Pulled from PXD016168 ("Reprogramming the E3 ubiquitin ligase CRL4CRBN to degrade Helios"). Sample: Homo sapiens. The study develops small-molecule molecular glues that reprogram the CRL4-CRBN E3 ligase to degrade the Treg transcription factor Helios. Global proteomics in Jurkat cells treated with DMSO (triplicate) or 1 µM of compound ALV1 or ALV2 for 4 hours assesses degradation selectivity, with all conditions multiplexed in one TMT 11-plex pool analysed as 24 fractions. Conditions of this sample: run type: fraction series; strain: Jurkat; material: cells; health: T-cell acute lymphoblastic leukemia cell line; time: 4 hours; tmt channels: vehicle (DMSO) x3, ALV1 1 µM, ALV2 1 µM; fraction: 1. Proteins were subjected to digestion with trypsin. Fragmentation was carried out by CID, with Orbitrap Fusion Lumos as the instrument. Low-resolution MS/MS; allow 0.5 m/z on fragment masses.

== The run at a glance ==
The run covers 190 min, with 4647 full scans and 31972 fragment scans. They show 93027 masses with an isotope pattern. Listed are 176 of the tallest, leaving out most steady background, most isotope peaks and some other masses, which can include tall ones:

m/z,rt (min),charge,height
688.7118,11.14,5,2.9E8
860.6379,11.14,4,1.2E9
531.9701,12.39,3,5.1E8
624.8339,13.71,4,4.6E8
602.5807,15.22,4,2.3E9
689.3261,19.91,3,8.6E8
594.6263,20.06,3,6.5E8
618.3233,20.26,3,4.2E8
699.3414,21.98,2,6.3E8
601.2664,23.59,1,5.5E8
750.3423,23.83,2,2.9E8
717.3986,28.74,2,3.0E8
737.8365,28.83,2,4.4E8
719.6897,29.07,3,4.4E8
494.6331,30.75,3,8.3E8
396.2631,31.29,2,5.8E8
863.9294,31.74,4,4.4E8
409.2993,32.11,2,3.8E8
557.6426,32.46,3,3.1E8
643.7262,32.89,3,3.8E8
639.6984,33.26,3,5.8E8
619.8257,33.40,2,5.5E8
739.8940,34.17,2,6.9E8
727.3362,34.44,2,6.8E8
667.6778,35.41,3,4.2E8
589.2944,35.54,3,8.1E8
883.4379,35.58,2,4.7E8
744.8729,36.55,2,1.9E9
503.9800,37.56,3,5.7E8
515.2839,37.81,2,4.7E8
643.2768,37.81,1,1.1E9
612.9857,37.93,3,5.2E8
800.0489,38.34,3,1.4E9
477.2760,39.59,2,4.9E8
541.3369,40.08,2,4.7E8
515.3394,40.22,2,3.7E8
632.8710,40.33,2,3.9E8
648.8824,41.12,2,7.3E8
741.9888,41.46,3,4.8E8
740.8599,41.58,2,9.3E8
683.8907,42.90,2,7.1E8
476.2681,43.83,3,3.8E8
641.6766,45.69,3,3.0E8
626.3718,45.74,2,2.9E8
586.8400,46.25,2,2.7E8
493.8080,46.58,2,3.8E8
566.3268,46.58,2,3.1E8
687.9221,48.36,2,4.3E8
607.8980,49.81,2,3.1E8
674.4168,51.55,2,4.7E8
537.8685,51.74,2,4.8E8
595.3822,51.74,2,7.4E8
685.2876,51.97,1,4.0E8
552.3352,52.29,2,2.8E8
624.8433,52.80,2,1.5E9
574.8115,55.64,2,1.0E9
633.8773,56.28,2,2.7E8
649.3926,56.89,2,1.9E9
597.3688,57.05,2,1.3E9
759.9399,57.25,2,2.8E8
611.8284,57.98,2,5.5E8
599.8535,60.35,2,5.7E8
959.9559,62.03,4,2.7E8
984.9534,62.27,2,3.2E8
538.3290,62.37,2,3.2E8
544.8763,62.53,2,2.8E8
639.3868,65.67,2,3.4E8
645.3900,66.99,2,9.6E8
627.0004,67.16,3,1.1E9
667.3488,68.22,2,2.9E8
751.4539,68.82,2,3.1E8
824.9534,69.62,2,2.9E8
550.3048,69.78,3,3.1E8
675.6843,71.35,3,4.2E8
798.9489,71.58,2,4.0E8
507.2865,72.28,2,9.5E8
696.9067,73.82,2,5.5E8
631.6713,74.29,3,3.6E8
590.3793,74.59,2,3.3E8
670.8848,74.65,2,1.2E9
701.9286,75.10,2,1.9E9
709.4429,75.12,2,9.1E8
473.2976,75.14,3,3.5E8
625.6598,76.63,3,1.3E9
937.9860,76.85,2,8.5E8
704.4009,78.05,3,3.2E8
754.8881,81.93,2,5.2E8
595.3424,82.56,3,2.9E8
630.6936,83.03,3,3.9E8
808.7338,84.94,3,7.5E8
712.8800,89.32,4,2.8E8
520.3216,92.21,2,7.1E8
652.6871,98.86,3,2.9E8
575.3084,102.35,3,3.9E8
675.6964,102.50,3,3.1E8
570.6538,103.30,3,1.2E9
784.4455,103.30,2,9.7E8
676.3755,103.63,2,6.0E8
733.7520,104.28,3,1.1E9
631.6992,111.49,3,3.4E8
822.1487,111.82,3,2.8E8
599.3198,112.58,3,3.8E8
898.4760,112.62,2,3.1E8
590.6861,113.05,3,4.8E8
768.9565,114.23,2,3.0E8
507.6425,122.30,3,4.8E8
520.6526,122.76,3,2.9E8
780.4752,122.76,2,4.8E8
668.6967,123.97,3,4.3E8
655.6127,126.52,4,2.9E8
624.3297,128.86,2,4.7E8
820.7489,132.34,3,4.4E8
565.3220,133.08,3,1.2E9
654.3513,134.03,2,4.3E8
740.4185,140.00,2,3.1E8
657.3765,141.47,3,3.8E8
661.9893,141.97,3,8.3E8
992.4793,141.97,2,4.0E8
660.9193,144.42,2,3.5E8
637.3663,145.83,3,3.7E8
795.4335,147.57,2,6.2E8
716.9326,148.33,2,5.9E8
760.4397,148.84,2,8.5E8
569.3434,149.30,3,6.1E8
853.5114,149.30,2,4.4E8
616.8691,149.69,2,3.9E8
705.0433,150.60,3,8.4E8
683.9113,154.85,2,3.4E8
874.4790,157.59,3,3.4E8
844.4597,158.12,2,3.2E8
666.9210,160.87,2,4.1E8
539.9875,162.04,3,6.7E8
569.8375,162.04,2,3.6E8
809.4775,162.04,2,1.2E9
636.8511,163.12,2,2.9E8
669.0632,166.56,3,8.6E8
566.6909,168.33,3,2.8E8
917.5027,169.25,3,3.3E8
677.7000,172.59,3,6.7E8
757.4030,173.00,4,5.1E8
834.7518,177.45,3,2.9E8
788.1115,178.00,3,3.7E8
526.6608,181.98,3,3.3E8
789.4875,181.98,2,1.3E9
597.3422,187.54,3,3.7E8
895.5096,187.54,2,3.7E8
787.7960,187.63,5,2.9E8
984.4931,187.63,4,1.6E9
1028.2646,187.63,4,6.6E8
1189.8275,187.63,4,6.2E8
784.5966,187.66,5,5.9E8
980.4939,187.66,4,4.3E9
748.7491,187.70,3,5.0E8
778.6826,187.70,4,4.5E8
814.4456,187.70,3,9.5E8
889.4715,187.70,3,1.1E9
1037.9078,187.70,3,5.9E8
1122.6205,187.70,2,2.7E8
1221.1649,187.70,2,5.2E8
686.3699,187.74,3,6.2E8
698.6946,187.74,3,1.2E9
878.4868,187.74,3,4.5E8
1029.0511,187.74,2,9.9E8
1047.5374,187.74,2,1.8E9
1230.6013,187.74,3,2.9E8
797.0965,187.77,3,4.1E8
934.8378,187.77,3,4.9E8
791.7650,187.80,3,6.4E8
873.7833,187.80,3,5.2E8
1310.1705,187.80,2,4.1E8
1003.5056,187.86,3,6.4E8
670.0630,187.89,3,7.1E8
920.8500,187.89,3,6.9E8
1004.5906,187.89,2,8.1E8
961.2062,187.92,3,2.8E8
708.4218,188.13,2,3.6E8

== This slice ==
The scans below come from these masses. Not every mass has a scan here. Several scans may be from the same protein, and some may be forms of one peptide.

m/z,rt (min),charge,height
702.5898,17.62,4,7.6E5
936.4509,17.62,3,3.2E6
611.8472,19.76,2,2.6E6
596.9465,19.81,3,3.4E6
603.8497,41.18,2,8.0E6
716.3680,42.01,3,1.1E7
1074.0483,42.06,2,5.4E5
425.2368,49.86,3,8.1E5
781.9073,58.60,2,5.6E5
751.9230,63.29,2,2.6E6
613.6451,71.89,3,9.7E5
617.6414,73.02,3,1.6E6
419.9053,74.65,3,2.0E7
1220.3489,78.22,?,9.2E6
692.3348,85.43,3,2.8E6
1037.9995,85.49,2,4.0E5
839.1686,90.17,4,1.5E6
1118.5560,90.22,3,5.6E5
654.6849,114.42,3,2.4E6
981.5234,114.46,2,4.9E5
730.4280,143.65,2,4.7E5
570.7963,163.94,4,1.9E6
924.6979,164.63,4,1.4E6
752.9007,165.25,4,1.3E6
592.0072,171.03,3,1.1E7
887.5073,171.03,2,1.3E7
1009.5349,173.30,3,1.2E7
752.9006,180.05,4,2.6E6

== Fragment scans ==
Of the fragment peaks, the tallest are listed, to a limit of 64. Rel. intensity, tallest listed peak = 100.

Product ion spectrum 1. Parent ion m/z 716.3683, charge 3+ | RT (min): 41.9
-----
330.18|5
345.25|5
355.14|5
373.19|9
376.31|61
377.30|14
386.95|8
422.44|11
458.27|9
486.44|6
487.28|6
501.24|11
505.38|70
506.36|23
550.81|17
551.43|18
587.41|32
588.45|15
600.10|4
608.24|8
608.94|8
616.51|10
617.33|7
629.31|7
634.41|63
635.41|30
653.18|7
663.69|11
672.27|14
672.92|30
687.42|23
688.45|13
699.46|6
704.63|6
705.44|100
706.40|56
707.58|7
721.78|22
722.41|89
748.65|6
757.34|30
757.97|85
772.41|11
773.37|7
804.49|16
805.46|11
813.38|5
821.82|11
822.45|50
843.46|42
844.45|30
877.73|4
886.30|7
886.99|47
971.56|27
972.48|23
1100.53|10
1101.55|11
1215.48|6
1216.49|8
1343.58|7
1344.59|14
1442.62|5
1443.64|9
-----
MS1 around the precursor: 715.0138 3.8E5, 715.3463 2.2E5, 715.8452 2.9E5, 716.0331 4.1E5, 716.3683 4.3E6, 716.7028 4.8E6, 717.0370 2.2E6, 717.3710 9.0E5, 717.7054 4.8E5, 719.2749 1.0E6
Best match: (tmt)-DLEQGAQEDQVAEEK(tmt) (near certain, 99%)
Protein: Rho GTPase-activating protein 30 (ARHGAP30, Q7Z6I6)
Ions assigned: b1 (345.25), y1 (376.31), y1 iso1 (377.30), b6++ (422.44), b2 (458.27), b7++ (486.44), y2-H2O (487.28), y2 (505.38), y2 iso1 (506.36), b8++ (550.81), b3 (587.41), b3 iso1 (588.45), b9++ (608.24), y3 (634.41), y3 iso1 (635.41), y9++ (653.18), b10++ (672.27), y4-H2O or a4 (687.42), y4 (705.44), y4 iso1 (706.40), b11++ (721.78), b12++ (757.34), b5 (772.41), b5 iso1 (773.37), y5 (804.49), b13++ (821.82), b6 (843.46), b7 (971.56), b8 (1100.53), b9 (1215.48), b10 (1343.58), b11 (1442.62)

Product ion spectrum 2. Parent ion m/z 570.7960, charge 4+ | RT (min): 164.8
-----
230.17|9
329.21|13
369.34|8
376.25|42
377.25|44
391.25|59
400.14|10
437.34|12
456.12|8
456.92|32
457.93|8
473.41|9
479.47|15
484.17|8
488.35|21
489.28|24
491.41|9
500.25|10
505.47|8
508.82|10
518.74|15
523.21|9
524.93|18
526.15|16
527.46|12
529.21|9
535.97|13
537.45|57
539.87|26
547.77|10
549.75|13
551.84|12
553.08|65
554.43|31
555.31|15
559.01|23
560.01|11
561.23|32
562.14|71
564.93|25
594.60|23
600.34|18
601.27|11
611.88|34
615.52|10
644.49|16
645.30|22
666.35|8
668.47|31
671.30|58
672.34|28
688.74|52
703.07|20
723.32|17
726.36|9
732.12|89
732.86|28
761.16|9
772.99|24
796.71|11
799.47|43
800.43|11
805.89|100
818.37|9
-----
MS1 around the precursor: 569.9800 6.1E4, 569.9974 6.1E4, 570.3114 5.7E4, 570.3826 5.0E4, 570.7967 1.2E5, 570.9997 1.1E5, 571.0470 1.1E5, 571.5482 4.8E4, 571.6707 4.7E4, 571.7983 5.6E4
Best match: (tmt)-VQDVFSSTHSLLHYFDR (very likely, 95%)
Protein: Anaphase-promoting complex subunit 5 (ANAPC5, Q9UJX4)
Ions assigned: b1 (329.21), y3 (437.34), y13+++ (537.45), b13+++ (561.23), y9++ (594.60), y4 (600.34), b4 (671.30), b4 iso1 (672.34), y11++ (688.74), y12++ (732.12), b5 (818.37)

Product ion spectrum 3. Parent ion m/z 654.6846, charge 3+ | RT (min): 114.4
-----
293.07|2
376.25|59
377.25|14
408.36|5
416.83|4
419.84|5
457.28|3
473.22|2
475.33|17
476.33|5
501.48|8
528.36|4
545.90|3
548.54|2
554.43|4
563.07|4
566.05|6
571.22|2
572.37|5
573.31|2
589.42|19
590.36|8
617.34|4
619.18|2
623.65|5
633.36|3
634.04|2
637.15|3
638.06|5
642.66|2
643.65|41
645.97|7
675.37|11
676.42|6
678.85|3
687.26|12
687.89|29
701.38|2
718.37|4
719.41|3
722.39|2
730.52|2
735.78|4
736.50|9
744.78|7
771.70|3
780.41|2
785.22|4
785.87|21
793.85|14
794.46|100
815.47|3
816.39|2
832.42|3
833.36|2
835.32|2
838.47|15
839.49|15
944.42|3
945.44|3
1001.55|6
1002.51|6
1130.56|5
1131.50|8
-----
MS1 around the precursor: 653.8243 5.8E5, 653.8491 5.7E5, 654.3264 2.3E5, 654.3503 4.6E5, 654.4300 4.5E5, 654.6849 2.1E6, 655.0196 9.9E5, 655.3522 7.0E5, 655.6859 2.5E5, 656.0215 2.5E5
Best match: (tmt)-NIAFYYENENVK(tmt) (near certain, 99%)
Protein: Probable ATP-dependent RNA helicase DDX60 (DDX60, Q8IY21)
Ions assigned: y1 (376.25), y1 iso1 (377.25), b2 (457.28), y2 (475.33), y2 iso1 (476.33), b6++ (501.48), b3 (528.36), y3-NH3 (572.37), y3-NH3 iso1 (573.31), y3 (589.42), y3 iso1 (590.36), b4 (675.37), b4 iso1 (676.42), b9++ (687.26), b11++ (793.85), y5-NH3 (815.47), y5 (832.42), y5 iso1 (833.36), b5 (838.47), b6 (1001.55), b7 (1130.56)

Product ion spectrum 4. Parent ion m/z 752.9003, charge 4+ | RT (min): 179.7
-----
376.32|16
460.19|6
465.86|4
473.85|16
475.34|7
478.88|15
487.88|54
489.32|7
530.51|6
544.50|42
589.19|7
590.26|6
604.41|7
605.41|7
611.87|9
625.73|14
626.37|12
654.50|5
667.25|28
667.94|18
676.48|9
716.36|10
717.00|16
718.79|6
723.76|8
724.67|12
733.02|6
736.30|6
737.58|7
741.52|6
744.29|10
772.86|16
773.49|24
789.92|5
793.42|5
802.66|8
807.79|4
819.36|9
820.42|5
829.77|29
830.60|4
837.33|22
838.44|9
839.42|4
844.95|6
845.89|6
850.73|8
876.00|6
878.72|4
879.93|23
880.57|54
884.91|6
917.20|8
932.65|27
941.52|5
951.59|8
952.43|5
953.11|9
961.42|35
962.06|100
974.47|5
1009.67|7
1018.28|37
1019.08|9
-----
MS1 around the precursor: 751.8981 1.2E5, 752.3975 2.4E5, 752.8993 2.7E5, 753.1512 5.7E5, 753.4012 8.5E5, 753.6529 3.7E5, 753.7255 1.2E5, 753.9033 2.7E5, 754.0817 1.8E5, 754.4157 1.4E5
Best match: (tmt)-DDEFTHLYTLIVRPDNT(-h2o)YEVK(tmt) (toss-up, 45%); or (tmt)-DDEFTHLYTLIVRPD(-h2o)NTYEVK(tmt) (long shot, 25%); or (tmt)-DDEFTHLYT(-h2o)LIVRPDNTYEVK(tmt) (long shot, 10%)
Localization is not certain.
Protein: Calreticulin (CALR, P27797)
Ions assigned for the leading candidate: y1 (376.32), b2 (460.19), y2 (475.34), b6++ (487.88), b7++ (544.50), b3 (589.19), y3 (604.41), b13+++ (611.87), b8++ (625.73), b9++ (676.48), y10++ (716.36), b10++ (733.02), b4 (736.30), y11++ (772.86), b5-H2O (819.36), b5-H2O iso1 (820.42), y12++ (829.77), b5 (837.33), b5 iso1 (838.44), y13++ (879.93), b13++ (917.20), y14++ (961.42), b6 (974.47), y15++ (1018.28)

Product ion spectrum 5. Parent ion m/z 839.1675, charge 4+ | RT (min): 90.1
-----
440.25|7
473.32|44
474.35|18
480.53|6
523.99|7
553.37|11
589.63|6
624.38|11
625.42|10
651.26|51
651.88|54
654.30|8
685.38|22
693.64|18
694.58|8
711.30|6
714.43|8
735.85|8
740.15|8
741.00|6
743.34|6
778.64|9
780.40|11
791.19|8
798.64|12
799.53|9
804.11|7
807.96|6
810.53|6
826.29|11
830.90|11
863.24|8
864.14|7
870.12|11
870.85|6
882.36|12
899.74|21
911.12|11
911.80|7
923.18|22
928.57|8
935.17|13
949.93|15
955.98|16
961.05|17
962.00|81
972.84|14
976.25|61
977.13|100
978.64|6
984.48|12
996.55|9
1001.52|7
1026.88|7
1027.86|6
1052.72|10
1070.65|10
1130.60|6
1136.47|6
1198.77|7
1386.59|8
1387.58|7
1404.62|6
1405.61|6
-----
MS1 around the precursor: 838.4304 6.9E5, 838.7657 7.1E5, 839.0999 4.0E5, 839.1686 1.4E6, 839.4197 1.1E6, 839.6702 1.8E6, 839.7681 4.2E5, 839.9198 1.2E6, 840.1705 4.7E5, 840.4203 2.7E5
Best match: LAALALASSENSSSTPEEC(cam)EEMSEK(tmt)PK(tmt) (near certain, 99%)
Protein: Nucleolar protein 56 (NOP56, O00567)
Ions assigned: b5 (440.25), y2 (473.32), y2 iso1 (474.35), y4++ (480.53), y5++ (523.99), b6 (553.37), b7 (624.38), b14++ (651.88), b8 (711.30), b9-H2O (780.40), y9++ or b9 (798.64), b18-H2O++ (870.85), y20+++ (911.12), y12++ (976.25)

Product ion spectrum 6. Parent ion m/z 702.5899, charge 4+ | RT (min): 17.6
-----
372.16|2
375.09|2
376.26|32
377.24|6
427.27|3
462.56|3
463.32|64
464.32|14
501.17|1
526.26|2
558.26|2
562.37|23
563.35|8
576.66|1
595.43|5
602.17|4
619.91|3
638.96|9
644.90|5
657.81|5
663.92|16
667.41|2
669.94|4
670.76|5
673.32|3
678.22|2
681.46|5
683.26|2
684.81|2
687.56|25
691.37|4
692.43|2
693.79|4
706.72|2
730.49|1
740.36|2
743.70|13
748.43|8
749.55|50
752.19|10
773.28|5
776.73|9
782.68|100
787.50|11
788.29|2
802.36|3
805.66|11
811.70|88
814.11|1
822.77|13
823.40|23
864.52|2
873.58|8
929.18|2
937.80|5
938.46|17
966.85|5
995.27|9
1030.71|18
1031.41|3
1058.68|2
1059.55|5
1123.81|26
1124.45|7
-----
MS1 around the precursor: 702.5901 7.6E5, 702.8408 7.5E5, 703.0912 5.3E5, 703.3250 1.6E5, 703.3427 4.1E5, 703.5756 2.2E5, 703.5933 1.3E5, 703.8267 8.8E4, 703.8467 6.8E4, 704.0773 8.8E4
Best match: (tmt)-DQGDGEDSRSPEAATEGGAGEVSK(tmt) (near certain, 99%)
Protein: Rho GTPase-activating protein 30 (ARHGAP30, Q7Z6I6)
Ions assigned: y1 (376.26), y1 iso1 (377.24), y2 (463.32), y2 iso1 (464.32), y3 (562.37), y3 iso1 (563.35), b9++ (595.43), b10++ (638.96), y4-H2O (673.32), b11++ (687.56), y4 (691.37), y4 iso1 (692.43), y5 (748.43), b12++ (752.19), b13++ (787.50), b14++ (822.77), b15++ (873.58), b18++ (995.27), b19++ (1030.71), b21++ (1123.81)

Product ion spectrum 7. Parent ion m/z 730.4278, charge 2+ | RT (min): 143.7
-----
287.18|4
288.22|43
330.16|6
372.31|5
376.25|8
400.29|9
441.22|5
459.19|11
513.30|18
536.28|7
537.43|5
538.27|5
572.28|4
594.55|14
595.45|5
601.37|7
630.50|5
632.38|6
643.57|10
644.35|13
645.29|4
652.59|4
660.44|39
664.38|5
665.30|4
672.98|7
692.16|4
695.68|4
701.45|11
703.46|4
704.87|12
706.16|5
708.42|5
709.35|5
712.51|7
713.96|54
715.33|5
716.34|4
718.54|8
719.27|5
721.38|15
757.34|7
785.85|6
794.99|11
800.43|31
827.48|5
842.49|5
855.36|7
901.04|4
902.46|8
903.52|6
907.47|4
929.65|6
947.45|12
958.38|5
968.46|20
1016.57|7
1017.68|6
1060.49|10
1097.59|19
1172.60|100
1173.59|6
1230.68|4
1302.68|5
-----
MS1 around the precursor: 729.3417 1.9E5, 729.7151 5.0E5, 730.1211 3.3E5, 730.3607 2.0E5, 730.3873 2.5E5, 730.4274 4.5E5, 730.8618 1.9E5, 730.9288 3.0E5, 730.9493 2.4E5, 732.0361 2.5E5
Best match: (tmt)-GILFPGGSVDLR (near certain, 99%)
Protein: Gamma-glutamyl hydrolase (GGH, Q92820)
Ions assigned: b1 (287.18), y2 (288.22), a2 (372.31), b2 (400.29), b3 (513.30), y5-NH3 (572.28), a4 (632.38), b4 (660.44), y7 (703.46), prec-H2O++ (721.38), b5 (757.34), y8 (800.43), y9 (947.45), y10 (1060.49), b10 (1172.60)

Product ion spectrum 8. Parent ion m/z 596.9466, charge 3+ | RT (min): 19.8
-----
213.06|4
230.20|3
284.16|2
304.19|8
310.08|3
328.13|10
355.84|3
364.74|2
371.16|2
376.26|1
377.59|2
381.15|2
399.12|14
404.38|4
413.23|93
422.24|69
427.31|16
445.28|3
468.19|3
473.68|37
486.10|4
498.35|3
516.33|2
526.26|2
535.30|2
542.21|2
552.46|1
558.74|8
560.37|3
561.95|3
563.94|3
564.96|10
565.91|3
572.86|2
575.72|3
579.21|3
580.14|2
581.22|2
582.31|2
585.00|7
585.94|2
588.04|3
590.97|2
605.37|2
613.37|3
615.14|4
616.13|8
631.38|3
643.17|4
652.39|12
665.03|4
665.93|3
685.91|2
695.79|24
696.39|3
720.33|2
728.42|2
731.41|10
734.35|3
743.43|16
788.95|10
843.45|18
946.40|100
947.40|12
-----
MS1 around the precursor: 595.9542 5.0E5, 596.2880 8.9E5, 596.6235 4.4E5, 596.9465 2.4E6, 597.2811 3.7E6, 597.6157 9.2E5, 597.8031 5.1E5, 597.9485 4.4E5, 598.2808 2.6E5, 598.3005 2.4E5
Best match: DPDASK(tmt)PEDWDER (near certain, 99%)
Protein: Calreticulin (CALR, P27797)
Ions assigned: b2 (213.06), y2 (304.19), b3-H2O (310.08), b3 (328.13), a4 (371.16), b4 (399.12), b6-H2O++ (413.23), b6++ (422.24), b5-H2O (468.19), y7++ (473.68), b5 (486.10), b8++ (535.30), y12+++ (558.74), y4 (605.37), y8++ (652.39), y9++ (695.79), y5 (720.33), y10++ (731.41), b11++ (743.43), y11++ (788.95), b6 (843.45), y7 (946.40), y7 iso1 (947.40)

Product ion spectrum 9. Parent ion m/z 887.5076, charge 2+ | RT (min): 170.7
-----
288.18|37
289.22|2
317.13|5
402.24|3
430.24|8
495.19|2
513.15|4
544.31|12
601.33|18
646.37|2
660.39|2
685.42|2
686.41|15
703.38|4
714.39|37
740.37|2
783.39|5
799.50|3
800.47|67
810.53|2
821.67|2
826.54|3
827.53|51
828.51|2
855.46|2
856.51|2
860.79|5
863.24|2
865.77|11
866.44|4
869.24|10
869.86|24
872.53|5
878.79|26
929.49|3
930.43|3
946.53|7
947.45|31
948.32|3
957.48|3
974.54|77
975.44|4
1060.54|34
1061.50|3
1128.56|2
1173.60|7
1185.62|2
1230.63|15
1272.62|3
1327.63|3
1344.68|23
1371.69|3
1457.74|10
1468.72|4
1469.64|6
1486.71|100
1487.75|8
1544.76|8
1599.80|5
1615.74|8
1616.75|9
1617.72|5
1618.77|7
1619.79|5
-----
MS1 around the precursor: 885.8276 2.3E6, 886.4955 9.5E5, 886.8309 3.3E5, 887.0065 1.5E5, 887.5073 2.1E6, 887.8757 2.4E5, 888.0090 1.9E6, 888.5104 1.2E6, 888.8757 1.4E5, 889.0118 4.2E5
Relative to scan 7, the neutral mass is about 314.16 Da heavier. Shared peaks include that scan's y2, y7, y8, y9 and y10. Moved by the same mass: that scan's b1 to 601.33 (b4 here), b2 to 714.39 (b5 here), b3 to 827.53 (b6 here), b4 to 974.54 (b7 here), b10 to 1486.71 (b13 here).
Best match: (tmt)-SINGILFPGGSVDLR (near certain, 99%)
Protein: Gamma-glutamyl hydrolase (GGH, Q92820)
Ions assigned: y2 (288.18), b1 (317.13), a2 (402.24), b2 (430.24), b3 (544.31), b4 (601.33), y6 (646.37), y7-H2O (685.42), a5 (686.41), y7 (703.38), b5 (714.39), y8-NH3 (783.39), a6 (799.50), y8 (800.47), b6-NH3 (810.53), b6 (827.53), b6 iso1 (828.51), prec-H2O++ (878.79), y9-H2O (929.49), a7 (946.53), y9 (947.45), y9 iso1 (948.32), b7-NH3 (957.48), b7 (974.54), b7 iso1 (975.44), y10 (1060.54), y10 iso1 (1061.50), b9 (1128.56), y11 (1173.60), b10 (1185.62), y12 (1230.63), b11 (1272.62), y13-NH3 (1327.63), y13 (1344.68), b12 (1371.69), y14 (1457.74), b13-H2O (1468.72), b13 (1486.71), b13 iso1 (1487.75), b14 (1599.80)

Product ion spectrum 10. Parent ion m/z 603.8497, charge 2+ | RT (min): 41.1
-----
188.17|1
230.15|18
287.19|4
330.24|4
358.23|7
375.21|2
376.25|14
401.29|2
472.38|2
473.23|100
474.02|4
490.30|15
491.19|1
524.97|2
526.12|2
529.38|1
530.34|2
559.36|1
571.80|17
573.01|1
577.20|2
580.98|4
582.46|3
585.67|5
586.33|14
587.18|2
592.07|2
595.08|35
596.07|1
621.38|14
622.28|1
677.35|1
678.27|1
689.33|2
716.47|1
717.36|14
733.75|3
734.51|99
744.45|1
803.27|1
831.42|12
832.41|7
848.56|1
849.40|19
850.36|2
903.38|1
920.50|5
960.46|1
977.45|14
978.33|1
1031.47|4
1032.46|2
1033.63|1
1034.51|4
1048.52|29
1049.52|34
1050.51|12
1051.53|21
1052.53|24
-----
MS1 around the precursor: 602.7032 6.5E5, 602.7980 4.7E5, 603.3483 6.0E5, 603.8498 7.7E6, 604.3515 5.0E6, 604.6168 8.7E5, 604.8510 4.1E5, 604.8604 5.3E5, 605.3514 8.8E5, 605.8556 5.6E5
Best match: (tmt)-GADLMNK(tmt) (near certain, 99%)
Protein: TBC1 domain family member 5 (TBC1D5, Q92609)
Ions assigned: b1 (287.19), a2 (330.24), y1 (376.25), y2-H2O (472.38), b3 (473.23), y2 (490.30), y2 iso1 (491.19), b4 (586.33), b4 iso1 (587.18), prec-H2O++ (595.08), y3 (621.38), y3 iso1 (622.28), a5 (689.33), b5 (717.36), y4 (734.51), b6 (831.42), y5 (849.40), y5 iso1 (850.36), y6 (920.50)

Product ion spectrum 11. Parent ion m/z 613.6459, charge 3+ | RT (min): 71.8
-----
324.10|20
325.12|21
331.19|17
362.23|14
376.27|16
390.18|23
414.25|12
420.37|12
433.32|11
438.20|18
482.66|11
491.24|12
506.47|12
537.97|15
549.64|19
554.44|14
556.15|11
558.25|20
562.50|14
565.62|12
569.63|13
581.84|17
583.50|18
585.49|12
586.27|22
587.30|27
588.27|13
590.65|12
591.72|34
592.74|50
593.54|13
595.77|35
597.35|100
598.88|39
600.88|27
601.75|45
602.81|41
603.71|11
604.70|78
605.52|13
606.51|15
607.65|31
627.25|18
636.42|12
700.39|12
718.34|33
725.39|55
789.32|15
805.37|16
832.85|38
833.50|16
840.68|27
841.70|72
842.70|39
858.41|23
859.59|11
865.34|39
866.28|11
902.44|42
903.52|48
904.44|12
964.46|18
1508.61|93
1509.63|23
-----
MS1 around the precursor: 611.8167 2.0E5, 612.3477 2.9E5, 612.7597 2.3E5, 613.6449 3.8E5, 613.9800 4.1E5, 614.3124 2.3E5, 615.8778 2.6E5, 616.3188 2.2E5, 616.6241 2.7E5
Best match: (tmt)-C(cam)PAC(cam)FVGTITGDRR (near certain, 99%)
Protein: Phosphoribosylformylglycinamidine synthase (PFAS, O15067)
Ions assigned: y2 (331.19), a1 (362.23), b1 (390.18), b5++ (433.32), y8++ (438.20), b3 (558.25), y5-H2O (586.27), y5-NH3 (587.30), y5-NH3 iso1 (588.27), prec-H2O+++ (607.65), y6-NH3 or b4-H2O (700.39), b4 (718.34), y13++ (725.39), b13++ (832.85), y8-NH3 (858.41), y8-NH3 iso1 (859.59), b5 (865.34), b5 iso1 (866.28), b6 (964.46), b12 (1508.61), b12 iso1 (1509.63)

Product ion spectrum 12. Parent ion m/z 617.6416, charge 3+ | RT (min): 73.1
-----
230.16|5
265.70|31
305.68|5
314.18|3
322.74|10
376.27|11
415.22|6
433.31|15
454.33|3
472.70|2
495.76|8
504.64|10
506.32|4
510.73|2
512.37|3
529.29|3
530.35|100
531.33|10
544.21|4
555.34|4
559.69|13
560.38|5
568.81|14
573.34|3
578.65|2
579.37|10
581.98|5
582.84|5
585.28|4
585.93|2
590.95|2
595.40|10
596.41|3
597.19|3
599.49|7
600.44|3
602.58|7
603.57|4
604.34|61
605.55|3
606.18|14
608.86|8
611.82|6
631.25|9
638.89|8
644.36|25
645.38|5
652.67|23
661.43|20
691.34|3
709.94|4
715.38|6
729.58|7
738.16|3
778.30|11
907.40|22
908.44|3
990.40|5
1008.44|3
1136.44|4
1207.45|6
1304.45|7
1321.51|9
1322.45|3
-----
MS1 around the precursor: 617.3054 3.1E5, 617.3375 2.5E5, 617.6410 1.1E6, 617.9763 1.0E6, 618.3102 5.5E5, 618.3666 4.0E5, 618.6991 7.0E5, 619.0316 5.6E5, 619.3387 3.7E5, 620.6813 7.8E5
Best match: (tmt)-SY(ph)AFETQANPGK(tmt) (very likely, 85%); or (tmt)-S(ph)YAFETQANPGK(tmt) (long shot, 10%)
Localization is not certain.
Protein: Rho GTPase-activating protein 30 (ARHGAP30, Q7Z6I6)
Ions assigned for the leading candidate: y3++ (265.70), y4++ (322.74), y1 (376.27), y2 (433.31), y7++ (472.70), b6-H2O++ (495.76), b6++ (504.64), y3-H2O (512.37), y3 (530.35), y3 iso1 (531.33), b7-H2O++ (559.69), b7++ (568.81), b8-H2O++ (595.40), b8++ (604.34), b3 (631.25), y4 (644.36), y4 iso1 (645.38), b9++ (661.43), b10++ (709.94), y5 (715.38), b4 (778.30), b5 (907.40), b5 iso1 (908.44), b6-H2O (990.40), b6 (1008.44), b7 (1136.44), b8 (1207.45), b9 (1321.51), b9 iso1 (1322.45)

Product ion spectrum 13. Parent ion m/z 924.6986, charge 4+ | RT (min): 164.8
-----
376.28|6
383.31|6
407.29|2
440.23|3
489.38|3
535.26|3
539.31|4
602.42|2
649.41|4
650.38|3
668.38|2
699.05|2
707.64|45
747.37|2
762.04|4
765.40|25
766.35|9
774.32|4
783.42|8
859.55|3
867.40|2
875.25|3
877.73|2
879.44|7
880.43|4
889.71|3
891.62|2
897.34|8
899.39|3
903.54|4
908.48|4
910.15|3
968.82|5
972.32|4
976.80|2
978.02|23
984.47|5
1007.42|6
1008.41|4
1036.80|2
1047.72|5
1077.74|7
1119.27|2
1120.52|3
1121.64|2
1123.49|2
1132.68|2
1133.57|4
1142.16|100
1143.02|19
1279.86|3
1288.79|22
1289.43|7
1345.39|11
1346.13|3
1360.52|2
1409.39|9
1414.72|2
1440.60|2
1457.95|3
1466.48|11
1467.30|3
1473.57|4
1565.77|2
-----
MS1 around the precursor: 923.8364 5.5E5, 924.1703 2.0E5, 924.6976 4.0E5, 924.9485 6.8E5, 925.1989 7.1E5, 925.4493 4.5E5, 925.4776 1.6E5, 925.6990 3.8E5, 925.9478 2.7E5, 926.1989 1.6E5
Best match: (tmt)-K(tmt)PEDW(diox)DEEM(ox)DGEWEPPVIQNPEYK(tmt) (toss-up, 50%); or (tmt)-K(tmt)PEDWDEEM(ox)DGEW(diox)EPPVIQNPEYK(tmt) (long shot, 30%)
Localization is not certain.
Protein: Calreticulin (CALR, P27797), if the peptide is right
Ions assigned for the leading candidate: y1 (376.28), y4++ (383.31), b3++ (407.29), y5++ (440.23), y2 (539.31), y3 (668.38), y10++ (707.64), y4-H2O (747.37), y4 (765.40), y4 iso1 (766.35), y5 (879.44), y5 iso1 (880.43), b12++ (984.47), y6 (1007.42), y6 iso1 (1008.41), y7 (1120.52), y7 iso1 (1121.64), b14++ (1142.16), b17++ (1288.79), b18++ (1345.39), b19++ (1409.39), b20++ (1466.48)

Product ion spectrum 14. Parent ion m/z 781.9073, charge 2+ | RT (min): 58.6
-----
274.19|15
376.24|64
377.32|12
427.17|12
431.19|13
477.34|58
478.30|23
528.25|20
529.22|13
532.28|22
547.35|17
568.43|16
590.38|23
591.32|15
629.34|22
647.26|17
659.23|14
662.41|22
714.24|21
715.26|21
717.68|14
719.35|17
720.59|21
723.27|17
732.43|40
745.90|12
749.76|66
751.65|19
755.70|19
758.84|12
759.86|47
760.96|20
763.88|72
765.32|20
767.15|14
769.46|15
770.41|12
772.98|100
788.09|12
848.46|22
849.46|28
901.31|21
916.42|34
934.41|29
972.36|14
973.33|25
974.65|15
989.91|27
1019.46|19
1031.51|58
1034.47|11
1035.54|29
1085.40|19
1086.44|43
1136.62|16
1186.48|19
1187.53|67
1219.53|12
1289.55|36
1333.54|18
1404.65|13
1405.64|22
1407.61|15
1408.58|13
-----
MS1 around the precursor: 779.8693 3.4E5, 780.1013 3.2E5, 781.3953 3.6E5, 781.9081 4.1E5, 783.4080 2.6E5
Best match: (tmt)-NSTPSAELMEVR (near certain, 99%)
Protein: Neurobeachin (NBEA, Q8NFP9)
Ions assigned: y2 (274.19), b2 (431.19), b3 (532.28), b4 (629.34), y5 (647.26), b6-H2O (769.46), prec-H2O++ (772.98), b7 (916.42), y8 (934.41), y9 (1031.51), y11 (1219.53), b10 (1289.55)

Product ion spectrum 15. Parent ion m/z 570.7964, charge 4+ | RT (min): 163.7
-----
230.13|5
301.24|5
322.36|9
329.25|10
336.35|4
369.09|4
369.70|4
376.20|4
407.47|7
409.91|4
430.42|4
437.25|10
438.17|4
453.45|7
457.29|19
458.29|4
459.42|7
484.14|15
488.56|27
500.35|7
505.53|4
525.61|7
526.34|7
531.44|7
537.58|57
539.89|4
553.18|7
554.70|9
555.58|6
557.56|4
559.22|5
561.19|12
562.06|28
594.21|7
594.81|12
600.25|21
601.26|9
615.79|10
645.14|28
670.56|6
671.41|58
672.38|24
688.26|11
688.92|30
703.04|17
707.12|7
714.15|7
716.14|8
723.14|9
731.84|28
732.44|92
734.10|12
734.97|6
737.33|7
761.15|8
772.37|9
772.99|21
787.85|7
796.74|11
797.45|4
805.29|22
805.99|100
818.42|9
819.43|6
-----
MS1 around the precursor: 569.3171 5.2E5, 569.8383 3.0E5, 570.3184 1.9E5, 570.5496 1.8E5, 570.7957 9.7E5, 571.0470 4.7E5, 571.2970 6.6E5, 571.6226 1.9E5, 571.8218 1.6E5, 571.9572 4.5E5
Same precursor as scan 2. Recurring here: that scan's b1, b4, b5, y3, y4, y11++, y12++ and y13+++.
Best match: (tmt)-VQDVFSSTHSLLHYFDR (near certain, 99%)
Protein: Anaphase-promoting complex subunit 5 (ANAPC5, Q9UJX4)
Ions assigned: a1 (301.24), b1 (329.25), y3 (437.25), y3 iso1 (438.17), b2 (457.29), b2 iso1 (458.29), y12+++ (488.56), y13+++ (537.58), y4 (600.25), y4 iso1 (601.26), b9++ (615.79), y10++ (645.14), b4 (671.41), b4 iso1 (672.38), y11++ (688.26), y12++ (731.84), y5 (737.33), b12++ (772.37), y13++ (805.29), b5 (818.42), b5 iso1 (819.43)

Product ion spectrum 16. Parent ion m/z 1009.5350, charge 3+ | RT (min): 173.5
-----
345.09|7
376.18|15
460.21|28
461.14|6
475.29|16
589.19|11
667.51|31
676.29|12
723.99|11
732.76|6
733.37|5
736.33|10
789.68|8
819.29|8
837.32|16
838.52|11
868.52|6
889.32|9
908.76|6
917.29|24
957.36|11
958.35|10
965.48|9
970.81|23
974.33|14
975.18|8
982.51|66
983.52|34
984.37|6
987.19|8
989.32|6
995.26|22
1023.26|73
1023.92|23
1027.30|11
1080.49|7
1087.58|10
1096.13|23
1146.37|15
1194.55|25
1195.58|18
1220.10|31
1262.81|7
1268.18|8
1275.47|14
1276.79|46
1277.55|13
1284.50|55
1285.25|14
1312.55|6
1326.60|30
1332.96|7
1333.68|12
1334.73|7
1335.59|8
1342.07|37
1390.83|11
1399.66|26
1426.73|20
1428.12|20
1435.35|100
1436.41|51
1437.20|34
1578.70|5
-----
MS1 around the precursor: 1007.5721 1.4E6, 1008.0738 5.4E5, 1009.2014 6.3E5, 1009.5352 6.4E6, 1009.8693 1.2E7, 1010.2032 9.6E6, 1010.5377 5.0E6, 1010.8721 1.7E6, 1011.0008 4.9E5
Best match: (tmt)-DDEFTHLYTLIVRPDNTYEVK(tmt) (near certain, 99%)
Protein: Calreticulin (CALR, P27797)
Ions assigned: b1 (345.09), y1 (376.18), b2 (460.21), b2 iso1 (461.14), y2 (475.29), b3 (589.19), b9++ or y9++ (676.29), b10-H2O++ (723.99), b10++ (732.76), b4 (736.33), b11++ (789.68), b5-H2O (819.29), b5 (837.32), y5 (868.52), b13++ (917.29), b14++ or y6-NH3 (965.48), y14++ (970.81), b6 (974.33), b6 iso1 (975.18), y6 (982.51), y6 iso1 (983.52), b15++ (1023.26), y15++ (1027.30), y17++ (1146.37), y8 (1194.55), y8 iso1 (1195.58), y18++ (1220.10), b19++ (1276.79), y19++ (1284.50), b20++ (1326.60), y9-NH3 (1333.68), y9-NH3 iso1 (1334.73), y20++ (1342.07)

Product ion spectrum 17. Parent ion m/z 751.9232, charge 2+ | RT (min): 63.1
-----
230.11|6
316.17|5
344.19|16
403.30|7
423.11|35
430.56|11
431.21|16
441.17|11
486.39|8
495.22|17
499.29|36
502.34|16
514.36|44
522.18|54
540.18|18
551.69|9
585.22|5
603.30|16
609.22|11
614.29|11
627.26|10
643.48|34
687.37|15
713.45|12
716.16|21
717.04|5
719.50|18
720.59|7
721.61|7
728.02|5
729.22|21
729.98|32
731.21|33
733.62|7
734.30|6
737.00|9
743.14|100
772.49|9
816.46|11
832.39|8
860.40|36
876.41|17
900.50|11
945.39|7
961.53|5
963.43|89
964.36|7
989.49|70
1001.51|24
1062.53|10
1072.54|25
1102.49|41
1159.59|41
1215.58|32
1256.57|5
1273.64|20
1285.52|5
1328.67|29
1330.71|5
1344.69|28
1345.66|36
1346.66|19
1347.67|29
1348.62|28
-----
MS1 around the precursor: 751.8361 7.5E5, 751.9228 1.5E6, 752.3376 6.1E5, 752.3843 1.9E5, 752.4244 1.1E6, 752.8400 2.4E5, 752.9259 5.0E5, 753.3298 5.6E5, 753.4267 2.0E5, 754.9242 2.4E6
Best match: (tmt)-NSATQEELLLR (near certain, 99%)
Protein: Glucose-fructose oxidoreductase domain-containing protein 2 (GFOD2, Q3B7J2)
Ions assigned: a1 (316.17), b1 (344.19), a2 (403.30), b2 (431.21), b3 (502.34), y4 (514.36), b4-H2O (585.22), b4 (603.30), y5 (643.48), b5 (731.21), prec-H2O++ (743.14), y6 (772.49), a6 (832.39), b6 (860.40), y7 (900.50), a7 (961.53), b7 (989.49), y8 (1001.51), y9 (1072.54), b8 (1102.49), y10 (1159.59), b9 (1215.58), b10 (1328.67)

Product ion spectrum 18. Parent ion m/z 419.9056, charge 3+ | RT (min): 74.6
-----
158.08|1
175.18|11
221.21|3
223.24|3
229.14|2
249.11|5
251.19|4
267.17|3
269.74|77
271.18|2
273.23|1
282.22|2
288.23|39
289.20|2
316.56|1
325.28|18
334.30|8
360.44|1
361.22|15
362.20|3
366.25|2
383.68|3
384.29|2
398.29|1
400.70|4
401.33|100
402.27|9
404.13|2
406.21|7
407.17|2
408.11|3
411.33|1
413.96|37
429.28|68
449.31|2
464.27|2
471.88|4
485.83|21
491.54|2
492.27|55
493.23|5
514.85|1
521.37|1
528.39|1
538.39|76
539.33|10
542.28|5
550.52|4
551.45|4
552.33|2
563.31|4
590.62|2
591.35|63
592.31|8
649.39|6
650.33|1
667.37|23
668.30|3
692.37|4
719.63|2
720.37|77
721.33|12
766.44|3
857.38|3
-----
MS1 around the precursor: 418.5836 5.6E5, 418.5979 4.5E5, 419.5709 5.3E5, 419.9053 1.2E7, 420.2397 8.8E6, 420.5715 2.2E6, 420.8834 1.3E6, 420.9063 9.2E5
Best match: (tmt)-MMVEHLLR (near certain, 99%)
Protein: E3 ubiquitin-protein transferase MAEA (MAEA, Q7L5Y9)
Ions assigned: y1 (175.18), y4++ (269.74), y2 (288.23), y5-H2O++ (325.28), y5++ (334.30), b1 (361.22), b1 iso1 (362.20), y6++ (383.68), y3 (401.33), y3 iso1 (402.27), prec-H2O+++ (413.96), b5++ (429.28), y7++ (449.31), b6++ (485.83), b2 (492.27), b2 iso1 (493.23), y4 (538.39), y4 iso1 (539.33), b7++ (542.28), a3 (563.31), b3 (591.35), b3 iso1 (592.31), y5-H2O (649.39), y5-H2O iso1 (650.33), y5 (667.37), y5 iso1 (668.30), b4 (720.37), b4 iso1 (721.33), y6 (766.44), b5 (857.38)

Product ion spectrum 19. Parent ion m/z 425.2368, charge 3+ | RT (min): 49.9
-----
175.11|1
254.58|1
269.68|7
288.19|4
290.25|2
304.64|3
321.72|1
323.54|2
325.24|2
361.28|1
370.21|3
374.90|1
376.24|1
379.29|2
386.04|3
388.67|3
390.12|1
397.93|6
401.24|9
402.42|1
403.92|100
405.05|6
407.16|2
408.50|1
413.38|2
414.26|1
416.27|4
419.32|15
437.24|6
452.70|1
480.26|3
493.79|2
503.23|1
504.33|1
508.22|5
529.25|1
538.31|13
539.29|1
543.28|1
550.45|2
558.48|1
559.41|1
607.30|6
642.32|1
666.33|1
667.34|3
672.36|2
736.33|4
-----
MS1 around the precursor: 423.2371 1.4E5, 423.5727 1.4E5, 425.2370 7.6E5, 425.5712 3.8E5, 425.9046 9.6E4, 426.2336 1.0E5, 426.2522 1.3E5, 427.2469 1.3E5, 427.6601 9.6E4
Relative to scan 18, this peptide measures about 15.99 Da heavier. Recurring here: that scan's y2, y3, y4, y4++ and y5. Moved by the same mass, divided by the ion's charge: scan 18's b2 to 508.22, b3 to 607.30, b4 to 736.33, b5++ to 437.24, b6++ to 493.79.
Best match: (tmt)-MM(ox)VEHLLR (likely, 75%); or (tmt)-M(ox)MVEHLLR (long shot, 20%)
Localization is not certain.
Protein: E3 ubiquitin-protein transferase MAEA (MAEA, Q7L5Y9)
Ions assigned for the leading candidate: y4++ (269.68), y2 (288.19), y3 (401.24), y3 iso1 (402.42), prec-H2O+++ (419.32), b5++ (437.24), a2 (480.26), b6++ (493.79), b2 (508.22), y4 (538.31), y4 iso1 (539.29), b3 (607.30), y5 (667.34), b4 (736.33)

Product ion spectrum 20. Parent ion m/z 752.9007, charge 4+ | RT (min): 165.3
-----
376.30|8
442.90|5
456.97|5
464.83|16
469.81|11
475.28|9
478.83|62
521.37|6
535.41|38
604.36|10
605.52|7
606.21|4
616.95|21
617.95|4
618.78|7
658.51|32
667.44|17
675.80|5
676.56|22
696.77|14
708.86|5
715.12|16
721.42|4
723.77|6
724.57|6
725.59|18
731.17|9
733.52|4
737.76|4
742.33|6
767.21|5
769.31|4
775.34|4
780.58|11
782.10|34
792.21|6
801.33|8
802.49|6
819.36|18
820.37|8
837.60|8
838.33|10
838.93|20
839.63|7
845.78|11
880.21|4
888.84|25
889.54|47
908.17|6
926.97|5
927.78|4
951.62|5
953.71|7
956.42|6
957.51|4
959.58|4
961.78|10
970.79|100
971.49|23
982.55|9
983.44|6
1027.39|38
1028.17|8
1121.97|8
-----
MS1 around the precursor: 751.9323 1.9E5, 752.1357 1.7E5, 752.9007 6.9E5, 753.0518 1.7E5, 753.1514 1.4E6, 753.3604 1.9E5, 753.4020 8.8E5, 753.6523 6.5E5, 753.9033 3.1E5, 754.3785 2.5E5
Best match: (tmt)-DDEFT(-h2o)HLYTLIVRPDNTYEVK(tmt) (long shot, 30%); or (tmt)-DD(-h2o)EFTHLYTLIVRPDNTYEVK(tmt) (long shot, 25%); or (tmt)-D(-h2o)DEFTHLYTLIVRPDNTYEVK(tmt) (long shot, 25%); or (tmt)-DDE(-h2o)FTHLYTLIVRPDNTYEVK(tmt) (long shot, 10%)
Localization is not certain.
Protein: Calreticulin (CALR, P27797)
Ions assigned for the leading candidate: y1 (376.30), y2 (475.28), b6++ (478.83), b7++ (535.41), y3 (604.36), b8++ (616.95), b9++ (667.44), b10-H2O++ (715.12), y10++ (725.59), b11++ (780.58), y11++ (782.10), b5-H2O (801.33), b5 (819.36), b5 iso1 (820.37), y12++ (838.93), b19+++ (845.78), y13++ or y20+++ (888.84), b13++ (908.17), b6 (956.42), b6 iso1 (957.51), y14++ (970.79), y6 (982.55), y6 iso1 (983.44), y15++ (1027.39), b17++ (1121.97)

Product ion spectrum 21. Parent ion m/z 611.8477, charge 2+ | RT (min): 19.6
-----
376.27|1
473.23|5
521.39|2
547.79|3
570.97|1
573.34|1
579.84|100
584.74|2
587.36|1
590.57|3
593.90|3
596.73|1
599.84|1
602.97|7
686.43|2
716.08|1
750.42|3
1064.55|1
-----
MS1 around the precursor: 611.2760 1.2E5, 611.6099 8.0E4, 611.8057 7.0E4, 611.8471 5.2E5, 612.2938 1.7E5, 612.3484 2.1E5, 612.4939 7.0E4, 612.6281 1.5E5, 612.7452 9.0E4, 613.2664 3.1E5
Best match: (tmt)-GADLM(ox)NK(tmt) (very likely, 90%)
Protein: TBC1 domain family member 5 (TBC1D5, Q92609)
Ions assigned: y1 (376.27), prec-H2O++ (602.97), y4 (750.42)

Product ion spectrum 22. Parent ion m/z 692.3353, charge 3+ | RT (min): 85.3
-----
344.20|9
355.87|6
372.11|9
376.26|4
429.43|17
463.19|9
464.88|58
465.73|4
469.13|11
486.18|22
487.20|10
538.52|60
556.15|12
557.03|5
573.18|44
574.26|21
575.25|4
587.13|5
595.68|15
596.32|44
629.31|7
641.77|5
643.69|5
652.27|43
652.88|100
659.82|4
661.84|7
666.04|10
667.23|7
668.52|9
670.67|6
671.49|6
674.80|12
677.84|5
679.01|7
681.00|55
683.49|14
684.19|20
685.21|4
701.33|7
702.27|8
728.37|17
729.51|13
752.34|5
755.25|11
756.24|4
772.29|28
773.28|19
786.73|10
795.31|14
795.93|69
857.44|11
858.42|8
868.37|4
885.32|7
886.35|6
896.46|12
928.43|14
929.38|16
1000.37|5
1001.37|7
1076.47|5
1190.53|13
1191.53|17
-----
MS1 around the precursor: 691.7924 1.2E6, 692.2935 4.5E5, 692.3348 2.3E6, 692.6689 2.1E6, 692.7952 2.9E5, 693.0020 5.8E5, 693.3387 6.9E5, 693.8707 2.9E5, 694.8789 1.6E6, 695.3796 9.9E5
Best match: (tmt)-NPSTVEAFDLAQSNSEH (near certain, 99%)
Protein: Phosphoribosylformylglycinamidine synthase (PFAS, O15067)
Ions assigned: b1 (344.20), y3 (372.11), b7++ (464.88), y4-NH3 (469.13), y4 (486.18), y4 iso1 (487.20), b8++ (538.52), y5-NH3 (556.15), y5-NH3 iso1 (557.03), y5 (573.18), b9++ (595.68), b4 (629.31), b10++ (652.27), b11-H2O++ (679.01), y6-NH3 (684.19), y6-NH3 iso1 (685.21), y6 (701.33), b5 (728.37), y7-NH3 (755.25), y7-NH3 iso1 (756.24), y7 (772.29), b13++ (795.31), b6 (857.44), y8-NH3 (868.37), y8 (885.32), b7 (928.43), y9 (1000.37), b9 (1190.53)

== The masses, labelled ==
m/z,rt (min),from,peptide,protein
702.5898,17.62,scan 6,(tmt)-DQGDGEDSRSPEAATEGGAGEVSK(tmt),ARHGAP30
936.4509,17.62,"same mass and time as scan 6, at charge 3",(tmt)-DQGDGEDSRSPEAATEGGAGEVSK(tmt),ARHGAP30
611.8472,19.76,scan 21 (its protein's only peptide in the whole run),(tmt)-GADLM(ox)NK(tmt),TBC1D5 (rests on one peptide)
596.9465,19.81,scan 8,DPDASK(tmt)PEDWDER,CALR
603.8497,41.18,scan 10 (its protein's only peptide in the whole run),(tmt)-GADLMNK(tmt),TBC1D5 (rests on one peptide)
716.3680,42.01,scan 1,(tmt)-DLEQGAQEDQVAEEK(tmt),ARHGAP30
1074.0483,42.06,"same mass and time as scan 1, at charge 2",(tmt)-DLEQGAQEDQVAEEK(tmt),ARHGAP30
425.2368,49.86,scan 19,(tmt)-MM(ox)VEHLLR (site uncertain),MAEA
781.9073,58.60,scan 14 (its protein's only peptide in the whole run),(tmt)-NSTPSAELMEVR,NBEA (rests on one peptide)
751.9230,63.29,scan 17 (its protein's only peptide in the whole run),(tmt)-NSATQEELLLR,GFOD2 (rests on one peptide)
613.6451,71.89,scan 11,(tmt)-C(cam)PAC(cam)FVGTITGDRR,PFAS
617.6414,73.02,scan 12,(tmt)-SY(ph)AFETQANPGK(tmt) (site uncertain),ARHGAP30
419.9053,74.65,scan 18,(tmt)-MMVEHLLR,MAEA
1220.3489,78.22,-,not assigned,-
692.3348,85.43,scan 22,(tmt)-NPSTVEAFDLAQSNSEH,PFAS
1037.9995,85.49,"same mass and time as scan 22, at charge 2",(tmt)-NPSTVEAFDLAQSNSEH,PFAS
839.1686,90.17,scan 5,LAALALASSENSSSTPEEC(cam)EEMSEK(tmt)PK(tmt),NOP56
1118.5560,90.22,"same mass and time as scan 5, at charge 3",LAALALASSENSSSTPEEC(cam)EEMSEK(tmt)PK(tmt),NOP56
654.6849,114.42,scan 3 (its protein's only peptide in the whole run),(tmt)-NIAFYYENENVK(tmt),DDX60 (rests on one peptide)
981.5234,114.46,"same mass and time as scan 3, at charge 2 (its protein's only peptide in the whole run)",(tmt)-NIAFYYENENVK(tmt),DDX60 (rests on one peptide)
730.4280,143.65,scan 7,(tmt)-GILFPGGSVDLR,GGH
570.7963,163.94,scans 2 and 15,(tmt)-VQDVFSSTHSLLHYFDR,ANAPC5
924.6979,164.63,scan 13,(tmt)-K(tmt)PEDW(diox)DEEM(ox)DGEWEPPVIQNPEYK(tmt) (uncertain),"CALR, if the peptide is right"
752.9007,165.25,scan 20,(tmt)-DDEFT(-h2o)HLYTLIVRPDNTYEVK(tmt) (site uncertain),CALR
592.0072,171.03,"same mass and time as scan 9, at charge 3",(tmt)-SINGILFPGGSVDLR,GGH
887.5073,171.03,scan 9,(tmt)-SINGILFPGGSVDLR,GGH
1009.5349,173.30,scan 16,(tmt)-DDEFTHLYTLIVRPDNTYEVK(tmt),CALR
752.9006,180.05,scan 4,(tmt)-DDEFTHLYTLIVRPDNT(-h2o)YEVK(tmt) (site uncertain),CALR

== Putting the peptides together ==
- Scans 1, 6 and 12: 3 peptides of Rho GTPase-activating protein 30 (ARHGAP30, Q7Z6I6). These scans cover residues 768-782, 813-836 and 1086-1097 of its 1101 residues.
- Scans 4, 8, 16 and 20: 2 peptides of Calreticulin (CALR, P27797). These scans cover residues 165-185 and 210-222 of its 417 residues. Scan 13 may belong here too.
- Scans 7 and 9: 2 peptides of Gamma-glutamyl hydrolase (GGH, Q92820). These scans cover residues 89-103 of its 318 residues.
- Scans 11 and 22: 2 peptides of Phosphoribosylformylglycinamidine synthase (PFAS, O15067). These scans cover residues 213-229 and 584-597 of its 1338 residues.